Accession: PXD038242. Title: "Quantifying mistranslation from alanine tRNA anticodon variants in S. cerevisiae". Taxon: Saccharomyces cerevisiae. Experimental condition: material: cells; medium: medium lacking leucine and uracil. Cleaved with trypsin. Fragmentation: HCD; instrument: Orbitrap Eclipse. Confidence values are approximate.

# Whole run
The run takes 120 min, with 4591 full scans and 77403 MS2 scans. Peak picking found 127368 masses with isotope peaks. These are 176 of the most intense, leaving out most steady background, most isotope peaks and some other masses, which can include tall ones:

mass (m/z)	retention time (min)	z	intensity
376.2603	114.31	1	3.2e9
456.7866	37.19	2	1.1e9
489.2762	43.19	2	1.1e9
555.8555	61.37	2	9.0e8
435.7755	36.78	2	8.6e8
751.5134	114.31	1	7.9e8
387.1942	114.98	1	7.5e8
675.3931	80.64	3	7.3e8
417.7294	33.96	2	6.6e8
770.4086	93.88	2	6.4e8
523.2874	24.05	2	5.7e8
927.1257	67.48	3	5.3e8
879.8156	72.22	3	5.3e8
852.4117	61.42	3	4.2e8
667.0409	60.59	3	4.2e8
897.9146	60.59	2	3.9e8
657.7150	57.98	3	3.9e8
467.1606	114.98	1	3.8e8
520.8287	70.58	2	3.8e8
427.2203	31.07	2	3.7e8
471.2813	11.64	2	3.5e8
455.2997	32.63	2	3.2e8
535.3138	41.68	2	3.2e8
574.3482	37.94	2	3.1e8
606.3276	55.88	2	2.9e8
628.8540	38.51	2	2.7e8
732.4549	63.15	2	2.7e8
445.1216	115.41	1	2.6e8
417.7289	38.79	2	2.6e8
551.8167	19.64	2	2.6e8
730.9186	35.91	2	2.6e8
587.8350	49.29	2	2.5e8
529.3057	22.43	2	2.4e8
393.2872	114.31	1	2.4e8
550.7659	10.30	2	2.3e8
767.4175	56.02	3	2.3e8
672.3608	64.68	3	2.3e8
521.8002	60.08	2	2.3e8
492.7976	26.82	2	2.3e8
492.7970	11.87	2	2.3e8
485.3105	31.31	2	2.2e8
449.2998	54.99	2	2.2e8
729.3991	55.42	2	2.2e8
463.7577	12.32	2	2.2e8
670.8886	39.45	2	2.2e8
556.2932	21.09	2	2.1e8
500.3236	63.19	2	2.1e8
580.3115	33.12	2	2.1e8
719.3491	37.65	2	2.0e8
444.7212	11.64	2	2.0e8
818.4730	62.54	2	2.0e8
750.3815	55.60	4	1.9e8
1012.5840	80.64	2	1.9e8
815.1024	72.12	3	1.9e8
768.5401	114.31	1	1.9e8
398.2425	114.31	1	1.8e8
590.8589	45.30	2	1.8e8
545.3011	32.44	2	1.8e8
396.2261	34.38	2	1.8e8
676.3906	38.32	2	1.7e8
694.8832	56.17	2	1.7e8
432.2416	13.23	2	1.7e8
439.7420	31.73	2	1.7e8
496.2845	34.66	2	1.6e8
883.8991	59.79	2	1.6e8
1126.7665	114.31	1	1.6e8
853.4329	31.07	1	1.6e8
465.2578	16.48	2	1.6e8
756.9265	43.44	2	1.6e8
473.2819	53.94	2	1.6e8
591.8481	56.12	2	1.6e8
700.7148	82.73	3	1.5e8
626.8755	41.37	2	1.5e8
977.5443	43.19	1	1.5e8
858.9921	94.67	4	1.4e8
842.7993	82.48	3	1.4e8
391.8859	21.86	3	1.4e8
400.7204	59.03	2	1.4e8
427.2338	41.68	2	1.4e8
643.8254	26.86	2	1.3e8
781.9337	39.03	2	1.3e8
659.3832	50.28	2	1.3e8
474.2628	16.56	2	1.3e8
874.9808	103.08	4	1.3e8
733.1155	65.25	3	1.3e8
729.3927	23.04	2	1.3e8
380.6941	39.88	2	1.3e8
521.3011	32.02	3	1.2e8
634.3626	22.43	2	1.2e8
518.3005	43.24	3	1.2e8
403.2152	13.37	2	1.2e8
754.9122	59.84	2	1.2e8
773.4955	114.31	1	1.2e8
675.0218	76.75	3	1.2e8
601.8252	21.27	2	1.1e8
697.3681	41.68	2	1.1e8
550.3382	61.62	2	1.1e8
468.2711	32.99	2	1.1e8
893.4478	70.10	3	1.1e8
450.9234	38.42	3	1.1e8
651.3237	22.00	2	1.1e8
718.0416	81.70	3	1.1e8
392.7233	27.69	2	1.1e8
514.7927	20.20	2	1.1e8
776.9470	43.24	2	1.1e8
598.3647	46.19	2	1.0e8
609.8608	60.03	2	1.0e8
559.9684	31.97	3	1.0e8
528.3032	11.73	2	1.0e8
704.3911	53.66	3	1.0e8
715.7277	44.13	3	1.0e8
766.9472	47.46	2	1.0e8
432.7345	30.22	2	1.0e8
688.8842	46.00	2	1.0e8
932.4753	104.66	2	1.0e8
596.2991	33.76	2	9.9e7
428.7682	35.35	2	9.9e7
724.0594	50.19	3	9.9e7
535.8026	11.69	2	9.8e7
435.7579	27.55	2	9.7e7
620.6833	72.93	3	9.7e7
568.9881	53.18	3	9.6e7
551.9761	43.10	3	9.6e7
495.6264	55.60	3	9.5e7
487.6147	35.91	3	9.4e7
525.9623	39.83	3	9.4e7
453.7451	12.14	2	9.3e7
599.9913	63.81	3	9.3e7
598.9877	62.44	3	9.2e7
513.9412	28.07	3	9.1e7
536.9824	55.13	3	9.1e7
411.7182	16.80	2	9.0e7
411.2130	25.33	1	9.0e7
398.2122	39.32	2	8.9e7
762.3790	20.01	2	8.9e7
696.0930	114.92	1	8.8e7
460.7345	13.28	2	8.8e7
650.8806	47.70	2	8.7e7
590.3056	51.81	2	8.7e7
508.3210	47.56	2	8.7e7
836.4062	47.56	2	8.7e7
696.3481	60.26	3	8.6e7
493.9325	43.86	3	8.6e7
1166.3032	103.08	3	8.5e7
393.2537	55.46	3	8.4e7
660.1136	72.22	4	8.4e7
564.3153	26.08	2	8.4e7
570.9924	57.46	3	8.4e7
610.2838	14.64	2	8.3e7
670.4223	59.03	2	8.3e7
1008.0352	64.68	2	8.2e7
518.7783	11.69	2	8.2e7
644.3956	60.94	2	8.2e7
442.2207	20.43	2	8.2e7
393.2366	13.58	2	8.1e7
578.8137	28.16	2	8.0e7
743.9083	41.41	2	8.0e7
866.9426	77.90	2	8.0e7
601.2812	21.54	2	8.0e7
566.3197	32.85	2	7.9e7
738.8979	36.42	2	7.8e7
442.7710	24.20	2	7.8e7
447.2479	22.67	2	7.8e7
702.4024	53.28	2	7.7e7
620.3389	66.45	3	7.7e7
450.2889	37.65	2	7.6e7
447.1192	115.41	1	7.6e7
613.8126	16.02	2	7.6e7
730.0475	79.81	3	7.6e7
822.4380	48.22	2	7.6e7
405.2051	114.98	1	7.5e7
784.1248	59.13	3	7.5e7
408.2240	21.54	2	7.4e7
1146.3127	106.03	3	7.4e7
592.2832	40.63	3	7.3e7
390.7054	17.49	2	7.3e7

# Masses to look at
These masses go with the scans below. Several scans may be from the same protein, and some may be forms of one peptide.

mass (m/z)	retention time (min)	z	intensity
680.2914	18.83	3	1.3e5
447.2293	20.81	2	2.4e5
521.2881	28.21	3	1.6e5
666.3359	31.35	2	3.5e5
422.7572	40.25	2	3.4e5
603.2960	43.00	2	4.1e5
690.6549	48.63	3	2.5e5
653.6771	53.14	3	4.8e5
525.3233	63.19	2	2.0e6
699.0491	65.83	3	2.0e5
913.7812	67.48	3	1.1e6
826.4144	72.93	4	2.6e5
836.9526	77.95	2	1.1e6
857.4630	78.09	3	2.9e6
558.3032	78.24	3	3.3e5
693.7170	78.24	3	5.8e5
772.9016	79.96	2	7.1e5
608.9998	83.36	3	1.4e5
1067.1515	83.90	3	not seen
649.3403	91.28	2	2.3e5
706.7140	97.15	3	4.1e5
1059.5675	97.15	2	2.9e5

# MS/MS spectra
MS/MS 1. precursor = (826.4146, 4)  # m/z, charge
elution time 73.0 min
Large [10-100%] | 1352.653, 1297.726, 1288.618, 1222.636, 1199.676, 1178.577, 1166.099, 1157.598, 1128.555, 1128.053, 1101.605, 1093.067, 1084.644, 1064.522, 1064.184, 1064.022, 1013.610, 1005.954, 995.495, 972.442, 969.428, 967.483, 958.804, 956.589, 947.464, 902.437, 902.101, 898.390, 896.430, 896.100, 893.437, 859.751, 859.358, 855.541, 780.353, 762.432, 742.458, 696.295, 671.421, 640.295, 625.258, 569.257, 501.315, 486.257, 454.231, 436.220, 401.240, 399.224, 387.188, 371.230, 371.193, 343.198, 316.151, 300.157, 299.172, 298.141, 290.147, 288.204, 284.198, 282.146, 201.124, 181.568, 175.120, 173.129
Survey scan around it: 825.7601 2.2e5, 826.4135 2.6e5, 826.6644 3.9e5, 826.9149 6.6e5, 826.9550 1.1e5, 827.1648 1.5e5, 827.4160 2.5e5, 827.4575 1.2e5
Fragment annotation: 859.358 -> y(7), 696.295 -> y(6), 625.258 -> y(5), 290.147 -> y(2), 316.151 -> b(3), 995.495 -> y(18)(2+), 175.120 -> y(1), 1288.618 -> y(23)(2+), 958.804 -> y(25)(3+), 902.437 -> y(24)(3+) 13C, 201.124 -> b(2), 298.141 -> b(3)-H2O, 1166.099 -> b(21)(2+), 1352.653 -> y(24)(2+), 1064.022 -> y(19)(2+), 1178.577 -> y(21)(2+), 1128.555 -> y(20)(2+) 13C, 173.129 -> a(2), 486.257 -> int SDIK(ac), 1222.636 -> b(22)(2+), 1128.053 -> y(20)(2+), 902.101 -> y(24)(3+), 972.442 -> y(8), 399.224 -> int DIK(ac)
Best candidate: LSDIK(ac)QGYTQHGGLRPFGVSFIYAGYDDR
Probability correct: 99%
Protein: Proteasome subunit alpha type-3 (PRE9, P23638)

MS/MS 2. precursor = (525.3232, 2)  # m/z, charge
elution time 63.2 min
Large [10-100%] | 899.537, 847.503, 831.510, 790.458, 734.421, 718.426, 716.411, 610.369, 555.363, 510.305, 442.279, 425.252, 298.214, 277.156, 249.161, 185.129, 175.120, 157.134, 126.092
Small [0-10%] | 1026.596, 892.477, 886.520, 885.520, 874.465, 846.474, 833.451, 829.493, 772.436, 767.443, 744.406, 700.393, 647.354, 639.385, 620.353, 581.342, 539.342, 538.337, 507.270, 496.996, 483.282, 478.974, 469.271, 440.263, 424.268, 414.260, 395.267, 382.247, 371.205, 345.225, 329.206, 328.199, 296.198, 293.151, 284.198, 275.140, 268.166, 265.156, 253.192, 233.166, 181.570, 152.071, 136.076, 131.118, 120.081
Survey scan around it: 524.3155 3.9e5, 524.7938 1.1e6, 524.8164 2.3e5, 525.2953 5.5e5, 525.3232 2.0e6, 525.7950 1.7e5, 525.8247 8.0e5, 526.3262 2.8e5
Fragment annotation: none
Best candidate: unknown

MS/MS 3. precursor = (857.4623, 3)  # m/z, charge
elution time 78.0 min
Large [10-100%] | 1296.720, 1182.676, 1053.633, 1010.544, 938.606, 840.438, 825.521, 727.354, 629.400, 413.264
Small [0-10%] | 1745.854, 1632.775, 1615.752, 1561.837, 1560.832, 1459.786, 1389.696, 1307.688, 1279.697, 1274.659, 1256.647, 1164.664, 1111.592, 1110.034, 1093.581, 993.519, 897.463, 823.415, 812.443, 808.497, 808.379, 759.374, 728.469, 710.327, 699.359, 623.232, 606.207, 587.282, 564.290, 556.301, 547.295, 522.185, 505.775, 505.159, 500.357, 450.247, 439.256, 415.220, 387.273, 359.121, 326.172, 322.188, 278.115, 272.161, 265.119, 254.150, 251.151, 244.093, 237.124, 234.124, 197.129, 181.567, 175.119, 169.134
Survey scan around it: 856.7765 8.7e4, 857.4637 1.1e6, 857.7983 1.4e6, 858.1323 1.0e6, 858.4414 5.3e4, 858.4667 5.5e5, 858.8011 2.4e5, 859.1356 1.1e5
Fragment annotation: 825.521 -> y(7), 1010.544 -> b(8), 840.438 -> b(7), 1053.633 -> y(9), 727.354 -> b(6), 1296.720 -> y(11), 938.606 -> y(8), 413.264 -> y(7)(2+), 1182.676 -> y(10), 629.400 -> y(5), 1093.581 -> b(9)-H2O, 1111.592 -> b(9), 359.121 -> int NED, 728.469 -> y(6), 251.151 -> b(2), 500.357 -> y(4), 1632.775 -> b(13), 1459.786 -> y(12), 1561.837 -> y(13) 13C, 175.119 -> y(1), 244.093 -> int NE, 387.273 -> y(3), 564.290 -> b(5), 237.124 -> int TY-CO, 1560.832 -> y(13), 169.134 -> int PV-CO, 547.295 -> b(9)-H2O(2+), 326.172 -> int DIP, 254.150 -> int K(ac)T-H2O, 278.115 -> int NY, 1256.647 -> b(10)-H2O, 522.185 -> int YNED, 812.443 -> a(7), 699.359 -> a(6), 450.247 -> b(4), 197.129 -> int PV, 1274.659 -> b(10), 272.161 -> int K(ac)T, 1745.854 -> b(14), 322.188 -> b(3), 1615.752 -> b(13)-NH3, 556.301 -> b(9)(2+), 823.415 -> b(7)-NH3, 710.327 -> b(6)-NH3, 1164.664 -> y(10)-H2O, 439.256 -> int IPVE, 265.119 -> int TY, 505.775 -> b(8)(2+), 1279.697 -> y(11)-NH3, 993.519 -> b(8)-NH3, 808.497 -> y(7)-NH3, 808.379 -> b(13)-NH3(2+), 759.374 -> b(12)(2+)
Best candidate: IHAQNYLK(ac)TYNEDIPVEILVR
Probability correct: 99%
Protein: Proteasome subunit alpha type-3 (PRE9, P23638)

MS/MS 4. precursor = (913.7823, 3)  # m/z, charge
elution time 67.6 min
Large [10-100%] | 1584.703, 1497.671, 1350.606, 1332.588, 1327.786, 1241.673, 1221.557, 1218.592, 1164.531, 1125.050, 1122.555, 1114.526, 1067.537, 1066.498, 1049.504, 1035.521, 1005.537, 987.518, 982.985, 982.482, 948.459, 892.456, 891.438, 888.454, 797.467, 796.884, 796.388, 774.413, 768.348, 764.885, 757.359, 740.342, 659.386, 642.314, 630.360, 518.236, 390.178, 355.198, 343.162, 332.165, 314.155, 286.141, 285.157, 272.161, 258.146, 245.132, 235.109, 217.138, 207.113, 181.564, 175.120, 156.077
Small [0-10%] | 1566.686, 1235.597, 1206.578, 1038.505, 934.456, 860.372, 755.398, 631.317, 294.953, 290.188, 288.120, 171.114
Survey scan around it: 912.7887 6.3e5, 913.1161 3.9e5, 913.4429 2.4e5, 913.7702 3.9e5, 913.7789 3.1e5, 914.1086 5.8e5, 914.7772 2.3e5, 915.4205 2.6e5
Fragment annotation: none
Best candidate: none found

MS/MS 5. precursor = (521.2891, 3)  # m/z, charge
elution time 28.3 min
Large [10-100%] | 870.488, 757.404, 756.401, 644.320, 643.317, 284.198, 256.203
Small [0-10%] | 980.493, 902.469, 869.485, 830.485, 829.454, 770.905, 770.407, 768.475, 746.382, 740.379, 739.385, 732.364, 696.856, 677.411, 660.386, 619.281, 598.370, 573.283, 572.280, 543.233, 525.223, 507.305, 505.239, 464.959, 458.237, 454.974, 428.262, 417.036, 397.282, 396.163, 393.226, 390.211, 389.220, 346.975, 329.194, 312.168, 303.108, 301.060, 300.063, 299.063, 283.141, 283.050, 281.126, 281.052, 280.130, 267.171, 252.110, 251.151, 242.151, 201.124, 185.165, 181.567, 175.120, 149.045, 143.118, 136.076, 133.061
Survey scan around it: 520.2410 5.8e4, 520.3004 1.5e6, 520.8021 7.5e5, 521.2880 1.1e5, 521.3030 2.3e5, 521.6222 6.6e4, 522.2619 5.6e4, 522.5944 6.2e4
Fragment annotation: 619.281 -> y(5), 732.364 -> y(6), 175.120 -> y(1), 393.226 -> b(4), 902.469 -> y(7), 143.118 -> imm K(ac), 390.211 -> y(3), 505.239 -> y(4), 660.386 -> b(6), 830.485 -> b(7), 251.151 -> b(2)
Best candidate: HLAAPK(ac)K(ac)LNDSQR
Probability correct: 40%
Protein: Ribonucleases P/MRP protein subunit POP1 (POP1, P41812), if the peptide is right

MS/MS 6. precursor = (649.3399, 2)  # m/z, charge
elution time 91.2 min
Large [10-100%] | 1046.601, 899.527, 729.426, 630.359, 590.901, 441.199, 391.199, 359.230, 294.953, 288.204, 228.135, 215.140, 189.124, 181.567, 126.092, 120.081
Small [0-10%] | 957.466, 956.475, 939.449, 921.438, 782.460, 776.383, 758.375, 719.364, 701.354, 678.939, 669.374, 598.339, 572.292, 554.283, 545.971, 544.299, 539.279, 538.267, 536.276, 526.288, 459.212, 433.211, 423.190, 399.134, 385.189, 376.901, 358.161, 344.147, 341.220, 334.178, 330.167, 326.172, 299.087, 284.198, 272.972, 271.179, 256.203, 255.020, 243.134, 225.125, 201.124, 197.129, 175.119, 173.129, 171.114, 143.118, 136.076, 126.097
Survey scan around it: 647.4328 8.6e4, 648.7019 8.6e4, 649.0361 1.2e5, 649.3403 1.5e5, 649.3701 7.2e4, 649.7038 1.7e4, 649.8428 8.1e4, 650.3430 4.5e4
Fragment annotation: 126.092 -> imm K(ac)-NH3, 189.124 -> y(2), 391.199 -> int GYK(ac), 215.140 -> a(2), 120.081 -> imm F, 441.199 -> b(4)-H2O, 359.230 -> y(3), 459.212 -> b(4), 554.283 -> b(5)-H2O, 136.076 -> imm Y, 939.449 -> b(8), 538.267 -> int FGYK(ac), 776.383 -> b(7), 758.375 -> b(7)-H2O, 572.292 -> b(5), 243.134 -> b(2), 921.438 -> b(8)-H2O, 225.125 -> b(2)-H2O, 326.172 -> b(3)-H2O, 341.220 -> y(3)-H2O, 719.364 -> b(6), 330.167 -> int LTD, 701.354 -> b(6)-H2O, 143.118 -> imm K(ac), 433.211 -> int DLFG, 544.299 -> a(5), 171.114 -> y(2)-H2O
Best candidate: ELTDLFGYK(ac)LG
Probability correct: 99%
Protein: Protein SLM4 (SLM4, P38247)

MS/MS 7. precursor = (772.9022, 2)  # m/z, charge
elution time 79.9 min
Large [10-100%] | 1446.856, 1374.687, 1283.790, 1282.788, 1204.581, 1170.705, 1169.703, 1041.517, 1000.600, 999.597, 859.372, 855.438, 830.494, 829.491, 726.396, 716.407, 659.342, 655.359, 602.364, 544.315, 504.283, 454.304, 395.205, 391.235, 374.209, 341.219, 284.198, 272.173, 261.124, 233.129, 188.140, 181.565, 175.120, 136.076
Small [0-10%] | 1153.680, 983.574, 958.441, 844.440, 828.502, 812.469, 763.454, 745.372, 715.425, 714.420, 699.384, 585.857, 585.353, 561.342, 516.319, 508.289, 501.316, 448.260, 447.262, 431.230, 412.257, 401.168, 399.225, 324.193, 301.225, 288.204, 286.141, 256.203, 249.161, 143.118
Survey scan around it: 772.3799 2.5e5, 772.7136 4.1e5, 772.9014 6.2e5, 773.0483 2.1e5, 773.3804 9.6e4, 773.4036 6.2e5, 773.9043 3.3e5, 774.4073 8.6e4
Fragment annotation: 1204.581 -> y(9), 1041.517 -> y(8), 341.219 -> b(2), 175.120 -> y(1), 855.438 -> y(7), 504.283 -> b(3), 726.396 -> y(6), 1374.687 -> y(10), 136.076 -> imm Y, 395.205 -> y(3), 655.359 -> y(5), 508.289 -> y(4), 143.118 -> a(1), 324.193 -> b(2)-NH3
Best candidate: K(ac)K(ac)YWEAFLGYR
Probability correct: 90%
Protein: N-terminal acetyltransferase A complex subunit NAT1 (NAT1, P12945)

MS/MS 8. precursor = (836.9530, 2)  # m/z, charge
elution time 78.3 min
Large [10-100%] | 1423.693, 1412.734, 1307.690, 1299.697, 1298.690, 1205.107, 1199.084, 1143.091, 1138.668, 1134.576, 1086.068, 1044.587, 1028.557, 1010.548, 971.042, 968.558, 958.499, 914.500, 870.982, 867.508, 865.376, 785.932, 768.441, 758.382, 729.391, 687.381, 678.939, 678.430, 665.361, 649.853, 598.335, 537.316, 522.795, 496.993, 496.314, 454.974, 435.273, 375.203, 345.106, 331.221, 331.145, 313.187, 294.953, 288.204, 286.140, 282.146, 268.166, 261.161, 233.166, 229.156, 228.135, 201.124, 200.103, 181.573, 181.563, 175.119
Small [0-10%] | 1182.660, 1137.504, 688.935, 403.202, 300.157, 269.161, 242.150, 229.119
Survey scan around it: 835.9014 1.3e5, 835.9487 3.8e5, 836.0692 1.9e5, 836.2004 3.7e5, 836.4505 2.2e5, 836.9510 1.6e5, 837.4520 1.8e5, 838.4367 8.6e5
Fragment annotation: 968.558 -> y(7), 175.119 -> y(1), 233.166 -> a(2), 1412.734 -> y(10), 768.441 -> y(5), 867.508 -> y(6), 1138.668 -> y(8), 435.273 -> y(3), 598.335 -> y(4), 375.203 -> b(3), 261.161 -> b(2), 288.204 -> y(2), 1299.697 -> y(9) 13C, 649.853 -> y(9)(2+), 1298.690 -> y(9)
Best candidate: FINC(cam)K(ac)TVK(ac)YFLR
Probability correct: 90%
Protein: N-terminal acetyltransferase A complex subunit NAT1 (NAT1, P12945)

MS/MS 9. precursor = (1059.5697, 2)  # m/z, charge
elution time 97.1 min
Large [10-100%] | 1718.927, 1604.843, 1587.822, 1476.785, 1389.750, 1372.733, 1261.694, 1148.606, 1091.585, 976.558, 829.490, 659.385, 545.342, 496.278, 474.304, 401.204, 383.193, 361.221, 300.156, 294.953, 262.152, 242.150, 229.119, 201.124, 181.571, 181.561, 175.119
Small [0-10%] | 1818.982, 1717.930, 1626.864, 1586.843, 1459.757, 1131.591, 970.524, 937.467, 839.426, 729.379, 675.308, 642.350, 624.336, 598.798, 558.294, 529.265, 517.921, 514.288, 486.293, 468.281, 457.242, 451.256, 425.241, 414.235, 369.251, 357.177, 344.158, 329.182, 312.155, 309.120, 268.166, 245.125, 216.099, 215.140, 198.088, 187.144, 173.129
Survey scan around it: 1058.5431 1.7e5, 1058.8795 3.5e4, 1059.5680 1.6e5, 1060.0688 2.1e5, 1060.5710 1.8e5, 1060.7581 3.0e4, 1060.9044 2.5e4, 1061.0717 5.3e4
Fragment annotation: 1148.606 -> y(10), 1476.785 -> y(13), 1261.694 -> y(11), 383.193 -> b(4)-H2O, 976.558 -> y(8), 1604.843 -> y(14), 262.152 -> y(2), 201.124 -> a(2), 496.278 -> b(5)-H2O, 229.119 -> b(2), 401.204 -> b(4), 1389.750 -> y(12), 300.156 -> b(3), 1587.822 -> y(14)-NH3, 659.385 -> y(6), 361.221 -> y(3), 1091.585 -> y(9), 1718.927 -> y(15) 13C, 474.304 -> y(4), 829.490 -> y(7), 242.150 -> int LQ, 545.342 -> y(5), 175.119 -> y(1), 1372.733 -> y(12)-NH3, 514.288 -> b(5), 1717.930 -> y(15), 1459.757 -> b(13), 187.144 -> int TL-CO, 624.336 -> b(6)-H2O, 642.350 -> b(6), 729.379 -> b(7), 216.099 -> int QS, 1586.843 -> y(14)-H2O, 839.426 -> b(8)-H2O, 344.158 -> int QSQ, 215.140 -> int TL, 329.182 -> int LQS, 457.242 -> int LQSQ, 414.235 -> int ATLQ, 198.088 -> int QS-H2O, 1131.591 -> y(10)-NH3, 1818.982 -> y(16), 486.293 -> a(5), 970.524 -> b(9), 245.125 -> y(2)-NH3
Best candidate: DLATLQSQIGDFK(ac)NALVSR
Probability correct: 99%
Protein: N-terminal acetyltransferase A complex subunit NAT1 (NAT1, P12945)

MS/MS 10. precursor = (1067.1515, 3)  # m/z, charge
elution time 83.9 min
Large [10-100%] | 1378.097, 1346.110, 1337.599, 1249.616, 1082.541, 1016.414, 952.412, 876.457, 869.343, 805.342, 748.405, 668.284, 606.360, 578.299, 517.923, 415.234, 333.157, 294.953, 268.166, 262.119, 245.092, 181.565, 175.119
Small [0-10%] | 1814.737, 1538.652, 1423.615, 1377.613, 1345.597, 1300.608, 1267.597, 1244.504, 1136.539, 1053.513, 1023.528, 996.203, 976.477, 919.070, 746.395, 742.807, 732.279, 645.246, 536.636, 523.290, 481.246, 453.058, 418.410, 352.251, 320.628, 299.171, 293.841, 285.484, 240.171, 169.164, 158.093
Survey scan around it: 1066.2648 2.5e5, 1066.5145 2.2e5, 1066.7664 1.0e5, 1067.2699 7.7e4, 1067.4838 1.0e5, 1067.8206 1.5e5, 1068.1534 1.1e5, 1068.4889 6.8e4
Fragment annotation: 262.119 -> b(2), 333.157 -> b(3), 1346.110 -> y(20)-CH4SO(2+) 13C, 415.234 -> int PK(ac)F, 952.412 -> y(7)-CH4SO, 668.284 -> y(5)-CH4SO, 175.119 -> y(1), 805.342 -> y(6)-CH4SO, 578.299 -> int PK(ac)FY, 869.343 -> y(6), 1016.414 -> y(7), 876.457 -> int PK(ac)FYK(ac)Q, 245.092 -> b(2)-NH3, 748.405 -> int PK(ac)FYK(ac), 1814.737 -> y(14)-CH4SO, 1423.615 -> y(11)-CH4SO, 732.279 -> y(5), 1377.613 -> y(20)(2+), 481.246 -> int K(ac)FY, 1345.597 -> y(20)-CH4SO(2+), 1023.528 -> b(8), 299.171 -> int NAI, 1244.504 -> y(9), 645.246 -> y(4), 158.093 -> y(1)-NH3
Best candidate: FNAIPK(ac)FYK(ac)QFEDDQLDFHSYC(cam)M(ox)R
Probability correct: 30%
Protein: N-terminal acetyltransferase A complex subunit NAT1 (NAT1, P12945), if the peptide is right

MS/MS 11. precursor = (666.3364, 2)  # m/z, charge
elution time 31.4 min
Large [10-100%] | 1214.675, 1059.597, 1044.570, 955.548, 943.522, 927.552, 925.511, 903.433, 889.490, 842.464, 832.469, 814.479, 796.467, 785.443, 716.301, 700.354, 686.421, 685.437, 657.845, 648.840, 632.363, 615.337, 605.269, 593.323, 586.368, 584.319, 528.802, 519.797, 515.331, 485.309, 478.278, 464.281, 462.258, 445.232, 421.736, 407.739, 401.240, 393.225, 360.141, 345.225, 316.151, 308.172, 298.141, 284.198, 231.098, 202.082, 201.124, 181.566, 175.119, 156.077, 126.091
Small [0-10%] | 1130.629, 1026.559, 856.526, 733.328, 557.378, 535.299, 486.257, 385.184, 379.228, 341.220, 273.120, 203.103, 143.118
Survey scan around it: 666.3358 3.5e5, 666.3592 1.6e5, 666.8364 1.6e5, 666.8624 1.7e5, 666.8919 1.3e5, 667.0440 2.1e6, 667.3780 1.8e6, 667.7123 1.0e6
Fragment annotation: 126.091 -> imm K(ac)-NH3, 605.269 -> y(5), 903.433 -> y(7), 316.151 -> b(3), 716.301 -> y(6)-NH3, 156.077 -> y(1), 201.124 -> b(2), 298.141 -> b(3)-H2O, 733.328 -> y(6), 143.118 -> imm K(ac), 385.184 -> y(3)
Best candidate: LSDIK(ac)QGYTQH
Probability correct: 90%
Protein: Proteasome subunit alpha type-3 (PRE9, P23638)

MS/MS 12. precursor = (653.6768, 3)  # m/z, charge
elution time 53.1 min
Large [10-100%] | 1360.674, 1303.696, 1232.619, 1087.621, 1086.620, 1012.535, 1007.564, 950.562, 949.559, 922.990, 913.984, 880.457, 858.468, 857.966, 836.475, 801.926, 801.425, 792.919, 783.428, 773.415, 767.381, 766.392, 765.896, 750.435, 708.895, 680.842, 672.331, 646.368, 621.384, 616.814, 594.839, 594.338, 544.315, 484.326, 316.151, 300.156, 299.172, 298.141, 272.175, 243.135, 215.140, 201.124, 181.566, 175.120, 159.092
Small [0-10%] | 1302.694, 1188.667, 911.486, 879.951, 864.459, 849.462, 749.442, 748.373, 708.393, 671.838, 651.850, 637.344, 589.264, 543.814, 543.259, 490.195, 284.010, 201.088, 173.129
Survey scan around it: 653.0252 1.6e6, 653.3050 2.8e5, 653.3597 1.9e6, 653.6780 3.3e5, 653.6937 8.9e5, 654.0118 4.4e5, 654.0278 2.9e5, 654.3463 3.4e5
Compared with scan 11, the neutral mass is about 627.35 Da heavier. The peaks in common include scan 11's b(2) and b(3). Moved by the same mass: that scan's y(1) to 783.428 (y(7) here), y(3) to 1012.535 (y(9) here), y(5) to 1232.619 (y(11) here), y(6) to 1360.674 (y(12) here).
Fragment annotation: 766.392 -> y(13)(2+) 13C, 765.896 -> y(13)(2+), 672.331 -> y(12)-NH3(2+), 646.368 -> y(6), 1232.619 -> y(11), 616.814 -> y(11)(2+), 316.151 -> b(3), 783.428 -> y(7), 201.124 -> b(2), 880.457 -> y(15)(2+) 13C, 680.842 -> y(12)(2+), 1012.535 -> y(9), 298.141 -> b(3)-H2O, 1360.674 -> y(12), 671.838 -> y(12)-H2O(2+), 173.129 -> a(2), 911.486 -> y(8), 879.951 -> y(15)(2+)
Best candidate: LSDIK(ac)QGYTQHGGLRPF
Probability correct: 99%
Protein: Proteasome subunit alpha type-3 (PRE9, P23638)

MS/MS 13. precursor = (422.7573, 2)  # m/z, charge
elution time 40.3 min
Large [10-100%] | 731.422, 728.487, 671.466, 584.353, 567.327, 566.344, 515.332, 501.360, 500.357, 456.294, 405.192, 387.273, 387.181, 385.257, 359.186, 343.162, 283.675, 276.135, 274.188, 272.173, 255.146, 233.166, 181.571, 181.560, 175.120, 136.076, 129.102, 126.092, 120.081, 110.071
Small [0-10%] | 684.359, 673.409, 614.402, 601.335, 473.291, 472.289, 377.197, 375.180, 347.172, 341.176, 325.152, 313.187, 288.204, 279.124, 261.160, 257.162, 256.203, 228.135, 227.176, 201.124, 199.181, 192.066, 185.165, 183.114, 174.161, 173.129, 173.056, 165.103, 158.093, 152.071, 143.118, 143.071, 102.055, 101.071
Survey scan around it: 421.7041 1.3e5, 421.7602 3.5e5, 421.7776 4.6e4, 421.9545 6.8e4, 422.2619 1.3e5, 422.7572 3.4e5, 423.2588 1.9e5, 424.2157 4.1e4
Fragment annotation: 584.353 -> y(5), 120.081 -> imm F, 456.294 -> y(4), 175.120 -> y(1), 233.166 -> a(2), 731.422 -> y(6), 255.146 -> y(2)-NH3, 272.173 -> y(2), 567.327 -> y(5)-NH3, 385.257 -> y(3), 276.135 -> int FQ, 101.071 -> imm Q, 158.093 -> y(1)-NH3, 261.160 -> b(2), 347.172 -> int FQA, 313.187 -> int QAL
Best candidate: IFQALPR
Probability correct: 99%
Protein: Ribonucleases P/MRP protein subunit POP1 (POP1, P41812)

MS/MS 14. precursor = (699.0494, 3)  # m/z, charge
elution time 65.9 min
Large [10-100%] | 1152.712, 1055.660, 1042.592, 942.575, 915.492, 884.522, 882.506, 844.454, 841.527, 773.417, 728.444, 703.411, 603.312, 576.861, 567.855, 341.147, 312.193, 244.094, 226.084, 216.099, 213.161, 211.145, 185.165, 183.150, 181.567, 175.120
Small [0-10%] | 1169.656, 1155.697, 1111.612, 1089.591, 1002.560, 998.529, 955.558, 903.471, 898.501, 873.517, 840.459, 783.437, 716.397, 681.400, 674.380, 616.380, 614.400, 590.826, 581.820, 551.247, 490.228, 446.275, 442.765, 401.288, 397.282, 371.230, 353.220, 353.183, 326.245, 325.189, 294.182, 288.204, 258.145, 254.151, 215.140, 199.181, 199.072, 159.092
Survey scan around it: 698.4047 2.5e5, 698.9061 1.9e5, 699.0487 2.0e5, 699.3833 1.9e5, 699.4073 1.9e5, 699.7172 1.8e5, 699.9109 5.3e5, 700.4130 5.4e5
Fragment annotation: 773.417 -> y(7), 844.454 -> y(8), 603.312 -> y(5), 175.120 -> y(1), 915.492 -> y(9), 581.820 -> b(10)-H2O(2+), 490.228 -> y(4), 716.397 -> y(6), 998.529 -> y(10)-H2O, 199.181 -> a(2), 590.826 -> b(10)(2+), 397.282 -> b(3)
Best candidate: ILK(ac)HLGLM(ox)DTAAGILEEGR
Probability correct: 65%
Other possibilities: (ac)-ILKHLGLM(ox)DTAAGILEEGR (25%)
Too few site-determining ions to place the modification firmly.
Protein: N-terminal acetyltransferase A complex subunit NAT1 (NAT1, P12945)
Likely interfering peptide: NEPITINNVLLR (2+), giving 244.094 -> b(2), 288.204 -> y(2), 341.147 -> b(3), 401.288 -> y(3), 614.400 -> y(5), 728.444 -> y(6), 841.527 -> y(7), 942.575 -> y(8), 1055.660 -> y(9), 1152.712 -> y(10)

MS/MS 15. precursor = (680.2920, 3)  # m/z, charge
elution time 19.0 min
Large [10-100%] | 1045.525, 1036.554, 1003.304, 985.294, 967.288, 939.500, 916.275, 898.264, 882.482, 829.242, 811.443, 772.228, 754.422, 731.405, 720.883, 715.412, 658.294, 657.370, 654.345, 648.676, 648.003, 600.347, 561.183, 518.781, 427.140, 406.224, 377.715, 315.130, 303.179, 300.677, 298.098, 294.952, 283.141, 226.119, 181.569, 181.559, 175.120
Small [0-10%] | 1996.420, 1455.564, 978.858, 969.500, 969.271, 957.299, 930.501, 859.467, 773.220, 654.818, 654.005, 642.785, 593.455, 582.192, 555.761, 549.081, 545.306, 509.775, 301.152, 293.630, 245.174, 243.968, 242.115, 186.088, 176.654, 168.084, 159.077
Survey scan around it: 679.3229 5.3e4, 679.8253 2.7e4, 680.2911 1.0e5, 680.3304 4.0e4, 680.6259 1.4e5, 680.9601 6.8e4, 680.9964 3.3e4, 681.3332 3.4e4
Fragment annotation: 754.422 -> y(7), 518.781 -> y(11)(2+), 811.443 -> y(8), 657.370 -> y(6), 985.294 -> b(9)-H2O, 939.500 -> y(10), 1036.554 -> y(11), 600.347 -> y(5), 377.715 -> y(7)(2+), 1003.304 -> b(9), 175.120 -> y(1), 898.264 -> b(8)-H2O, 298.098 -> b(2), 916.275 -> b(8), 829.242 -> b(7), 406.224 -> y(8)(2+), 283.141 -> int PGAG, 882.482 -> y(9), 772.228 -> b(6), 427.140 -> b(3), 226.119 -> int PGA, 300.677 -> y(5)(2+), 303.179 -> y(2), 186.088 -> int GAG, 509.775 -> y(11)-H2O(2+), 242.115 -> int SPG
Best candidate: C(cam)HEDDDGSSPGAGPGPSIQR
Probability correct: 99%
Protein: Probable oxidoreductase ENV9 (ENV9, Q08651)

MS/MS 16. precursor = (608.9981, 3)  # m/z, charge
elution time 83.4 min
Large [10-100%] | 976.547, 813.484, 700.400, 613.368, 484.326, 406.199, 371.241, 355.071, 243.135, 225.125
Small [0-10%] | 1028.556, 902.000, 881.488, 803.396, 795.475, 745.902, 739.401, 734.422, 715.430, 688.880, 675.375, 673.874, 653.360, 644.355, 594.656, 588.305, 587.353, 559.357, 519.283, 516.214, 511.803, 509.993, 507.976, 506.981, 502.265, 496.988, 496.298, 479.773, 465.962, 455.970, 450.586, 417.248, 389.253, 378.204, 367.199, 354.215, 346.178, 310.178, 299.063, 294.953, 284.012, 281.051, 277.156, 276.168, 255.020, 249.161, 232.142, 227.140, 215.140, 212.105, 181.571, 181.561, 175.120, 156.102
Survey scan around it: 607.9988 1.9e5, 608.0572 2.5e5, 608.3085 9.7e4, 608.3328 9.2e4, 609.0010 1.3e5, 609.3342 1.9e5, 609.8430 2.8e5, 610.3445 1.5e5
Fragment annotation: 225.125 -> b(2)-NH3, 175.120 -> y(1), 734.422 -> y(5), 881.488 -> y(6), 587.353 -> y(4), 1028.556 -> y(7), 417.248 -> y(3)
Best candidate: LQENK(ac)AAFFFK(ac)LER
Probability correct: 35%
Protein: Phosphate system positive regulatory protein PHO81 (PHO81, P17442), if the peptide is right

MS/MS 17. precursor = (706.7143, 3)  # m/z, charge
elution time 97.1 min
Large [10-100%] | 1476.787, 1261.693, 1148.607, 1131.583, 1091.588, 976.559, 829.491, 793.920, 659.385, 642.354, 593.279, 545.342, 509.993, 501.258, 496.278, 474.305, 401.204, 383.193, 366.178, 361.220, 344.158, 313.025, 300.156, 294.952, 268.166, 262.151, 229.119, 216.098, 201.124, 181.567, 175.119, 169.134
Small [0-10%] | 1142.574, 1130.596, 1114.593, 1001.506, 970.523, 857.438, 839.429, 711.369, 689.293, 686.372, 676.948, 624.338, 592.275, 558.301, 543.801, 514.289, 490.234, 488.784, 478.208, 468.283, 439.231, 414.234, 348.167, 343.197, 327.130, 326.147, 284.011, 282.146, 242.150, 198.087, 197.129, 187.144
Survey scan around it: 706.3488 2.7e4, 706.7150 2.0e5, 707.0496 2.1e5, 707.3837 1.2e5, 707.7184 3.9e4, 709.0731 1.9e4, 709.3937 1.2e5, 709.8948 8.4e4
The same neutral mass as scan 9, in a different charge state and at about the same time. Recurring here: that scan's y(5), y(6), y(7), y(8), y(9), y(10), y(11) and y(13).
Fragment annotation: 1148.607 -> y(10), 659.385 -> y(6), 201.124 -> a(2), 229.119 -> b(2), 829.491 -> y(7), 361.220 -> y(3), 262.151 -> y(2), 474.305 -> y(4), 383.193 -> b(4)-H2O, 545.342 -> y(5), 976.559 -> y(8), 1261.693 -> y(11), 496.278 -> b(5)-H2O, 401.204 -> b(4), 300.156 -> b(3), 1091.588 -> y(9), 216.098 -> int QS, 1476.787 -> y(13), 175.119 -> y(1), 793.920 -> y(14)-H2O(2+), 642.354 -> b(6), 1131.583 -> y(10)-NH3, 344.158 -> int QSQ, 488.784 -> y(8)(2+), 514.289 -> b(5), 839.429 -> b(8)-H2O, 624.338 -> b(6)-H2O, 242.150 -> int LQ, 343.197 -> int TLQ, 1142.574 -> b(11), 282.146 -> b(3)-H2O, 857.438 -> b(8), 970.523 -> b(9), 414.234 -> int ATLQ, 490.234 -> int GDFK(ac), 198.087 -> int QS-H2O, 686.372 -> y(12)-H2O(2+), 1130.596 -> y(10)-H2O, 326.147 -> int QSQ-H2O, 711.369 -> b(7)-H2O
Best candidate: DLATLQSQIGDFK(ac)NALVSR
Probability correct: 99%
Protein: N-terminal acetyltransferase A complex subunit NAT1 (NAT1, P12945)

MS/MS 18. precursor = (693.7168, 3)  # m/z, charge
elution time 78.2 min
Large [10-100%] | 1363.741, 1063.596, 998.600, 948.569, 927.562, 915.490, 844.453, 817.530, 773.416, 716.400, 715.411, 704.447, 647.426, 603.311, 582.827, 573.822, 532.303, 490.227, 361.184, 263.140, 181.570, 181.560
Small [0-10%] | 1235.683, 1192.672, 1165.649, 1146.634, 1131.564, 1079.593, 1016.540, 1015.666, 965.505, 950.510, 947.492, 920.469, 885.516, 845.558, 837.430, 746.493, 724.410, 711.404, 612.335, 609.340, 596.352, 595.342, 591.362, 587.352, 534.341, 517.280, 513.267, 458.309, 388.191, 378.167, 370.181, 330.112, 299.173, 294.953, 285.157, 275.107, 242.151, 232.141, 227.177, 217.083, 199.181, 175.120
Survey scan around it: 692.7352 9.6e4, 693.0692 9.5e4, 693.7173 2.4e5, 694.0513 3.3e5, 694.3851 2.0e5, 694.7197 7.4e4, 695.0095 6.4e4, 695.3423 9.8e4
Fragment annotation: 773.416 -> y(7), 844.453 -> y(8), 603.311 -> y(5), 490.227 -> y(4), 573.822 -> b(10)-H2O(2+), 716.400 -> y(6), 915.490 -> y(9), 817.530 -> b(7), 1363.741 -> b(13), 532.303 -> b(9)(2+), 582.827 -> b(10)(2+), 1063.596 -> b(9), 704.447 -> b(6), 361.184 -> y(3), 948.569 -> b(8), 647.426 -> b(5), 175.120 -> y(1), 199.181 -> a(2), 1131.564 -> y(11), 232.141 -> y(2), 534.341 -> b(4), 1146.634 -> b(10)-H2O, 1016.540 -> y(10), 227.177 -> b(2), 609.340 -> b(11)-H2O(2+), 1235.683 -> b(11), 242.151 -> int AGI, 217.083 -> int DT
Best candidate: ILK(ac)HLGLMDTAAGILEEGR
Probability correct: 99%
Protein: N-terminal acetyltransferase A complex subunit NAT1 (NAT1, P12945)

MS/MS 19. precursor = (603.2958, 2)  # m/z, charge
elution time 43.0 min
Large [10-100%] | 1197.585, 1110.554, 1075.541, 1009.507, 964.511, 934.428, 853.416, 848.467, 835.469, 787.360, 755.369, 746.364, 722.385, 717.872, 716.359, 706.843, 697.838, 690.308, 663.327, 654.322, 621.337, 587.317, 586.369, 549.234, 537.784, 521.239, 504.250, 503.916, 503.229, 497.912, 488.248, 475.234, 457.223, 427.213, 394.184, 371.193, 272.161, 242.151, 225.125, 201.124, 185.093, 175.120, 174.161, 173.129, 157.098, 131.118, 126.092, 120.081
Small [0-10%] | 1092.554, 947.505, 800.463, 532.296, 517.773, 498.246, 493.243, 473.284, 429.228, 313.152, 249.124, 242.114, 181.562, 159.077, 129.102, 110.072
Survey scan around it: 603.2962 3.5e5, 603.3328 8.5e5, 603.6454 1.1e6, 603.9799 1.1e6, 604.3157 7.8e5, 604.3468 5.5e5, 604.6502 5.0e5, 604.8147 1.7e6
Fragment annotation: 787.360 -> y(7), 272.161 -> b(3), 175.120 -> y(1), 394.184 -> y(7)(2+), 488.248 -> y(4), 934.428 -> y(8), 120.081 -> imm F, 690.308 -> y(6), 159.077 -> b(2)
Best candidate: TGLFPSDTPDR
Probability correct: 99%
Protein: Asparagine synthetase domain-containing protein YML096W (YML096W, Q04489)

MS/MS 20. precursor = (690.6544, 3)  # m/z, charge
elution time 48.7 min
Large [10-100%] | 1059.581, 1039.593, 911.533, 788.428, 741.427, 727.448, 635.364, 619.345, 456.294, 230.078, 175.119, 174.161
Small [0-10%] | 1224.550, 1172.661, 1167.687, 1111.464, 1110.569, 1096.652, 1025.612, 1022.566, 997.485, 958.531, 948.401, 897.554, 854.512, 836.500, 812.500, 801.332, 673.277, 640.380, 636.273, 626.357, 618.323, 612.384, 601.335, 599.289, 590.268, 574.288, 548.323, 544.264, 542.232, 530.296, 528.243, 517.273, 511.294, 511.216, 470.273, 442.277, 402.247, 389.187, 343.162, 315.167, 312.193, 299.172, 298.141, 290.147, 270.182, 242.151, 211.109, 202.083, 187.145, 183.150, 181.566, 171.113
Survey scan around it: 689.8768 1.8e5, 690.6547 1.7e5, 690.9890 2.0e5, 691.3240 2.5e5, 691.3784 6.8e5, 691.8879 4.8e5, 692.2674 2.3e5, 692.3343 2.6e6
Fragment annotation: 175.119 -> y(1), 1111.464 -> y(8), 948.401 -> y(7), 673.277 -> y(5), 801.332 -> y(6), 1224.550 -> y(9), 290.147 -> y(2), 542.232 -> y(4), 389.187 -> b(3)
Best candidate: AM(ox)K(ac)EASK(ac)LYFQMHDDR
Probability correct: 40%
Protein: N-terminal acetyltransferase A complex subunit NAT1 (NAT1, P12945), if the peptide is right

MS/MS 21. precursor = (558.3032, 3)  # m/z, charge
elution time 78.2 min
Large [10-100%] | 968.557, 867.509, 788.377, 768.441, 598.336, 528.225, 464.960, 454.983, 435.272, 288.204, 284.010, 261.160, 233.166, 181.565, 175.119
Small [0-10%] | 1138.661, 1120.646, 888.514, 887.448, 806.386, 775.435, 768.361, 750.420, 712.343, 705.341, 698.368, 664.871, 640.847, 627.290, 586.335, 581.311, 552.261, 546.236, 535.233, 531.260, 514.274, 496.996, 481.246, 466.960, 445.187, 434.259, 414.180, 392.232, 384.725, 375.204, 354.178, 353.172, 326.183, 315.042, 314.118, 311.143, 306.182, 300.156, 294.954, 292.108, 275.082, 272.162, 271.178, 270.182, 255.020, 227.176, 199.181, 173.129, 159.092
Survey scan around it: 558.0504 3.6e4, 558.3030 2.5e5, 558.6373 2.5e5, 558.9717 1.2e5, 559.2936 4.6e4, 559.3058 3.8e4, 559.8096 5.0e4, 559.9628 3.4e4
Same neutral mass as scan 8, at another charge and at about the same time. Shared peaks include scan 8's y(1), y(2), y(3), y(4), y(5), y(6), y(7) and y(8).
Fragment annotation: 768.441 -> y(5), 598.336 -> y(4), 233.166 -> a(2), 435.272 -> y(3), 175.119 -> y(1), 867.509 -> y(6), 968.557 -> y(7), 288.204 -> y(2), 788.377 -> b(6)-H2O, 261.160 -> b(2), 445.187 -> int NC(cam)K(ac), 384.725 -> y(5)(2+), 375.204 -> b(3), 705.341 -> b(5), 275.082 -> int NC(cam), 546.236 -> int NC(cam)K(ac)T, 887.448 -> b(7)-H2O, 806.386 -> b(6), 1138.661 -> y(8), 1120.646 -> y(8)-H2O, 271.178 -> y(2)-NH3, 640.847 -> y(9)-H2O(2+), 581.311 -> y(4)-NH3, 272.162 -> int K(ac)T, 270.182 -> int VK(ac), 535.233 -> b(4), 531.260 -> int C(cam)K(ac)TV, 353.172 -> b(5)(2+), 481.246 -> int K(ac)YF, 434.259 -> y(6)(2+)
Best candidate: FINC(cam)K(ac)TVK(ac)YFLR
Probability correct: 90%
Protein: N-terminal acetyltransferase A complex subunit NAT1 (NAT1, P12945)

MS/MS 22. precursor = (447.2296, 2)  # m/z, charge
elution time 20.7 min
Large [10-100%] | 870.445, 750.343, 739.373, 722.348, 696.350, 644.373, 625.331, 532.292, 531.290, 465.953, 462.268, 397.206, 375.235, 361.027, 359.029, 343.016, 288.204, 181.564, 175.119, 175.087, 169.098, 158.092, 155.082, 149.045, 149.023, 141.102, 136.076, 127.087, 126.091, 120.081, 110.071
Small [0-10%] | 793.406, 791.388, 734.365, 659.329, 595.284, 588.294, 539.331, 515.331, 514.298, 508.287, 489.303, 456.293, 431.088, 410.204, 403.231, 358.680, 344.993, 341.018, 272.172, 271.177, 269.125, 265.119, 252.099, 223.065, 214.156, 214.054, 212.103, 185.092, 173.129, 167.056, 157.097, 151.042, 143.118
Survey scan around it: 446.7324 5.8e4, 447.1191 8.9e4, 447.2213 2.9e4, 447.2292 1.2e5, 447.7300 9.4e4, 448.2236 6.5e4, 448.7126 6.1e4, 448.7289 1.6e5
Fragment annotation: 739.373 -> y(6), 462.268 -> y(4), 625.331 -> y(5), 175.119 -> y(1), 127.087 -> a(2), 722.348 -> y(6)-NH3, 136.076 -> imm Y, 375.235 -> y(3), 155.082 -> b(2), 288.204 -> y(2), 158.092 -> y(1)-NH3, 271.177 -> y(2)-NH3, 252.099 -> b(3)-NH3, 410.204 -> y(7)-NH3(2+), 269.125 -> b(3)
Best candidate: GPNYSSLR
Probability correct: 99%
Protein: Asparagine synthetase domain-containing protein YML096W (YML096W, Q04489)

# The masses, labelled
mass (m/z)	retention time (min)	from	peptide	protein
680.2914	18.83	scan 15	C(cam)HEDDDGSSPGAGPGPSIQR	ENV9
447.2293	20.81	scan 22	GPNYSSLR	YML096W
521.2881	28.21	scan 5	HLAAPK(ac)K(ac)LNDSQR (only a guess)	POP1, if the peptide is right
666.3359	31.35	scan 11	LSDIK(ac)QGYTQH	PRE9
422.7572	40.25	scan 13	IFQALPR	POP1
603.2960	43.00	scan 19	TGLFPSDTPDR	YML096W
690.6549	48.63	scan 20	AM(ox)K(ac)EASK(ac)LYFQMHDDR (only a guess)	NAT1, if the peptide is right
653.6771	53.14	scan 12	LSDIK(ac)QGYTQHGGLRPF	PRE9
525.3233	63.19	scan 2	not assigned	-
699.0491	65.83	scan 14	ILK(ac)HLGLM(ox)DTAAGILEEGR (site uncertain)	NAT1
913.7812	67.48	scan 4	not assigned	-
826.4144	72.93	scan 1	LSDIK(ac)QGYTQHGGLRPFGVSFIYAGYDDR	PRE9
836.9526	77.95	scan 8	FINC(cam)K(ac)TVK(ac)YFLR	NAT1
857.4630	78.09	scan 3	IHAQNYLK(ac)TYNEDIPVEILVR	PRE9
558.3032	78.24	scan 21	FINC(cam)K(ac)TVK(ac)YFLR	NAT1
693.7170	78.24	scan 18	ILK(ac)HLGLMDTAAGILEEGR	NAT1
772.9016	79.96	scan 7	K(ac)K(ac)YWEAFLGYR	NAT1
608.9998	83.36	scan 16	LQENK(ac)AAFFFK(ac)LER (only a guess)	PHO81, if the peptide is right
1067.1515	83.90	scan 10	FNAIPK(ac)FYK(ac)QFEDDQLDFHSYC(cam)M(ox)R (only a guess)	NAT1, if the peptide is right
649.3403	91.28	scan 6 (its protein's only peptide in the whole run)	ELTDLFGYK(ac)LG	SLM4 (rests on one peptide)
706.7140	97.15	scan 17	DLATLQSQIGDFK(ac)NALVSR	NAT1
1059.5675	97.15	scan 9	DLATLQSQIGDFK(ac)NALVSR	NAT1

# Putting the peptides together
- Scans 1, 3, 11 and 12: 4 peptides of Proteasome subunit alpha type-3 (PRE9, P23638). These scans cover residues 93-113 and 115-143 of its 258 residues.
- Scans 7, 8, 9, 14, 17, 18 and 21: 4 peptides of N-terminal acetyltransferase A complex subunit NAT1 (NAT1, P12945). These scans cover residues 130-159, 427-445 and 453-464 of its 854 residues. Scans 10 and 20 may belong here too.
- Scans 19 and 22: 2 peptides of Asparagine synthetase domain-containing protein YML096W (YML096W, Q04489). These scans cover residues 51-58 and 300-310 of its 525 residues.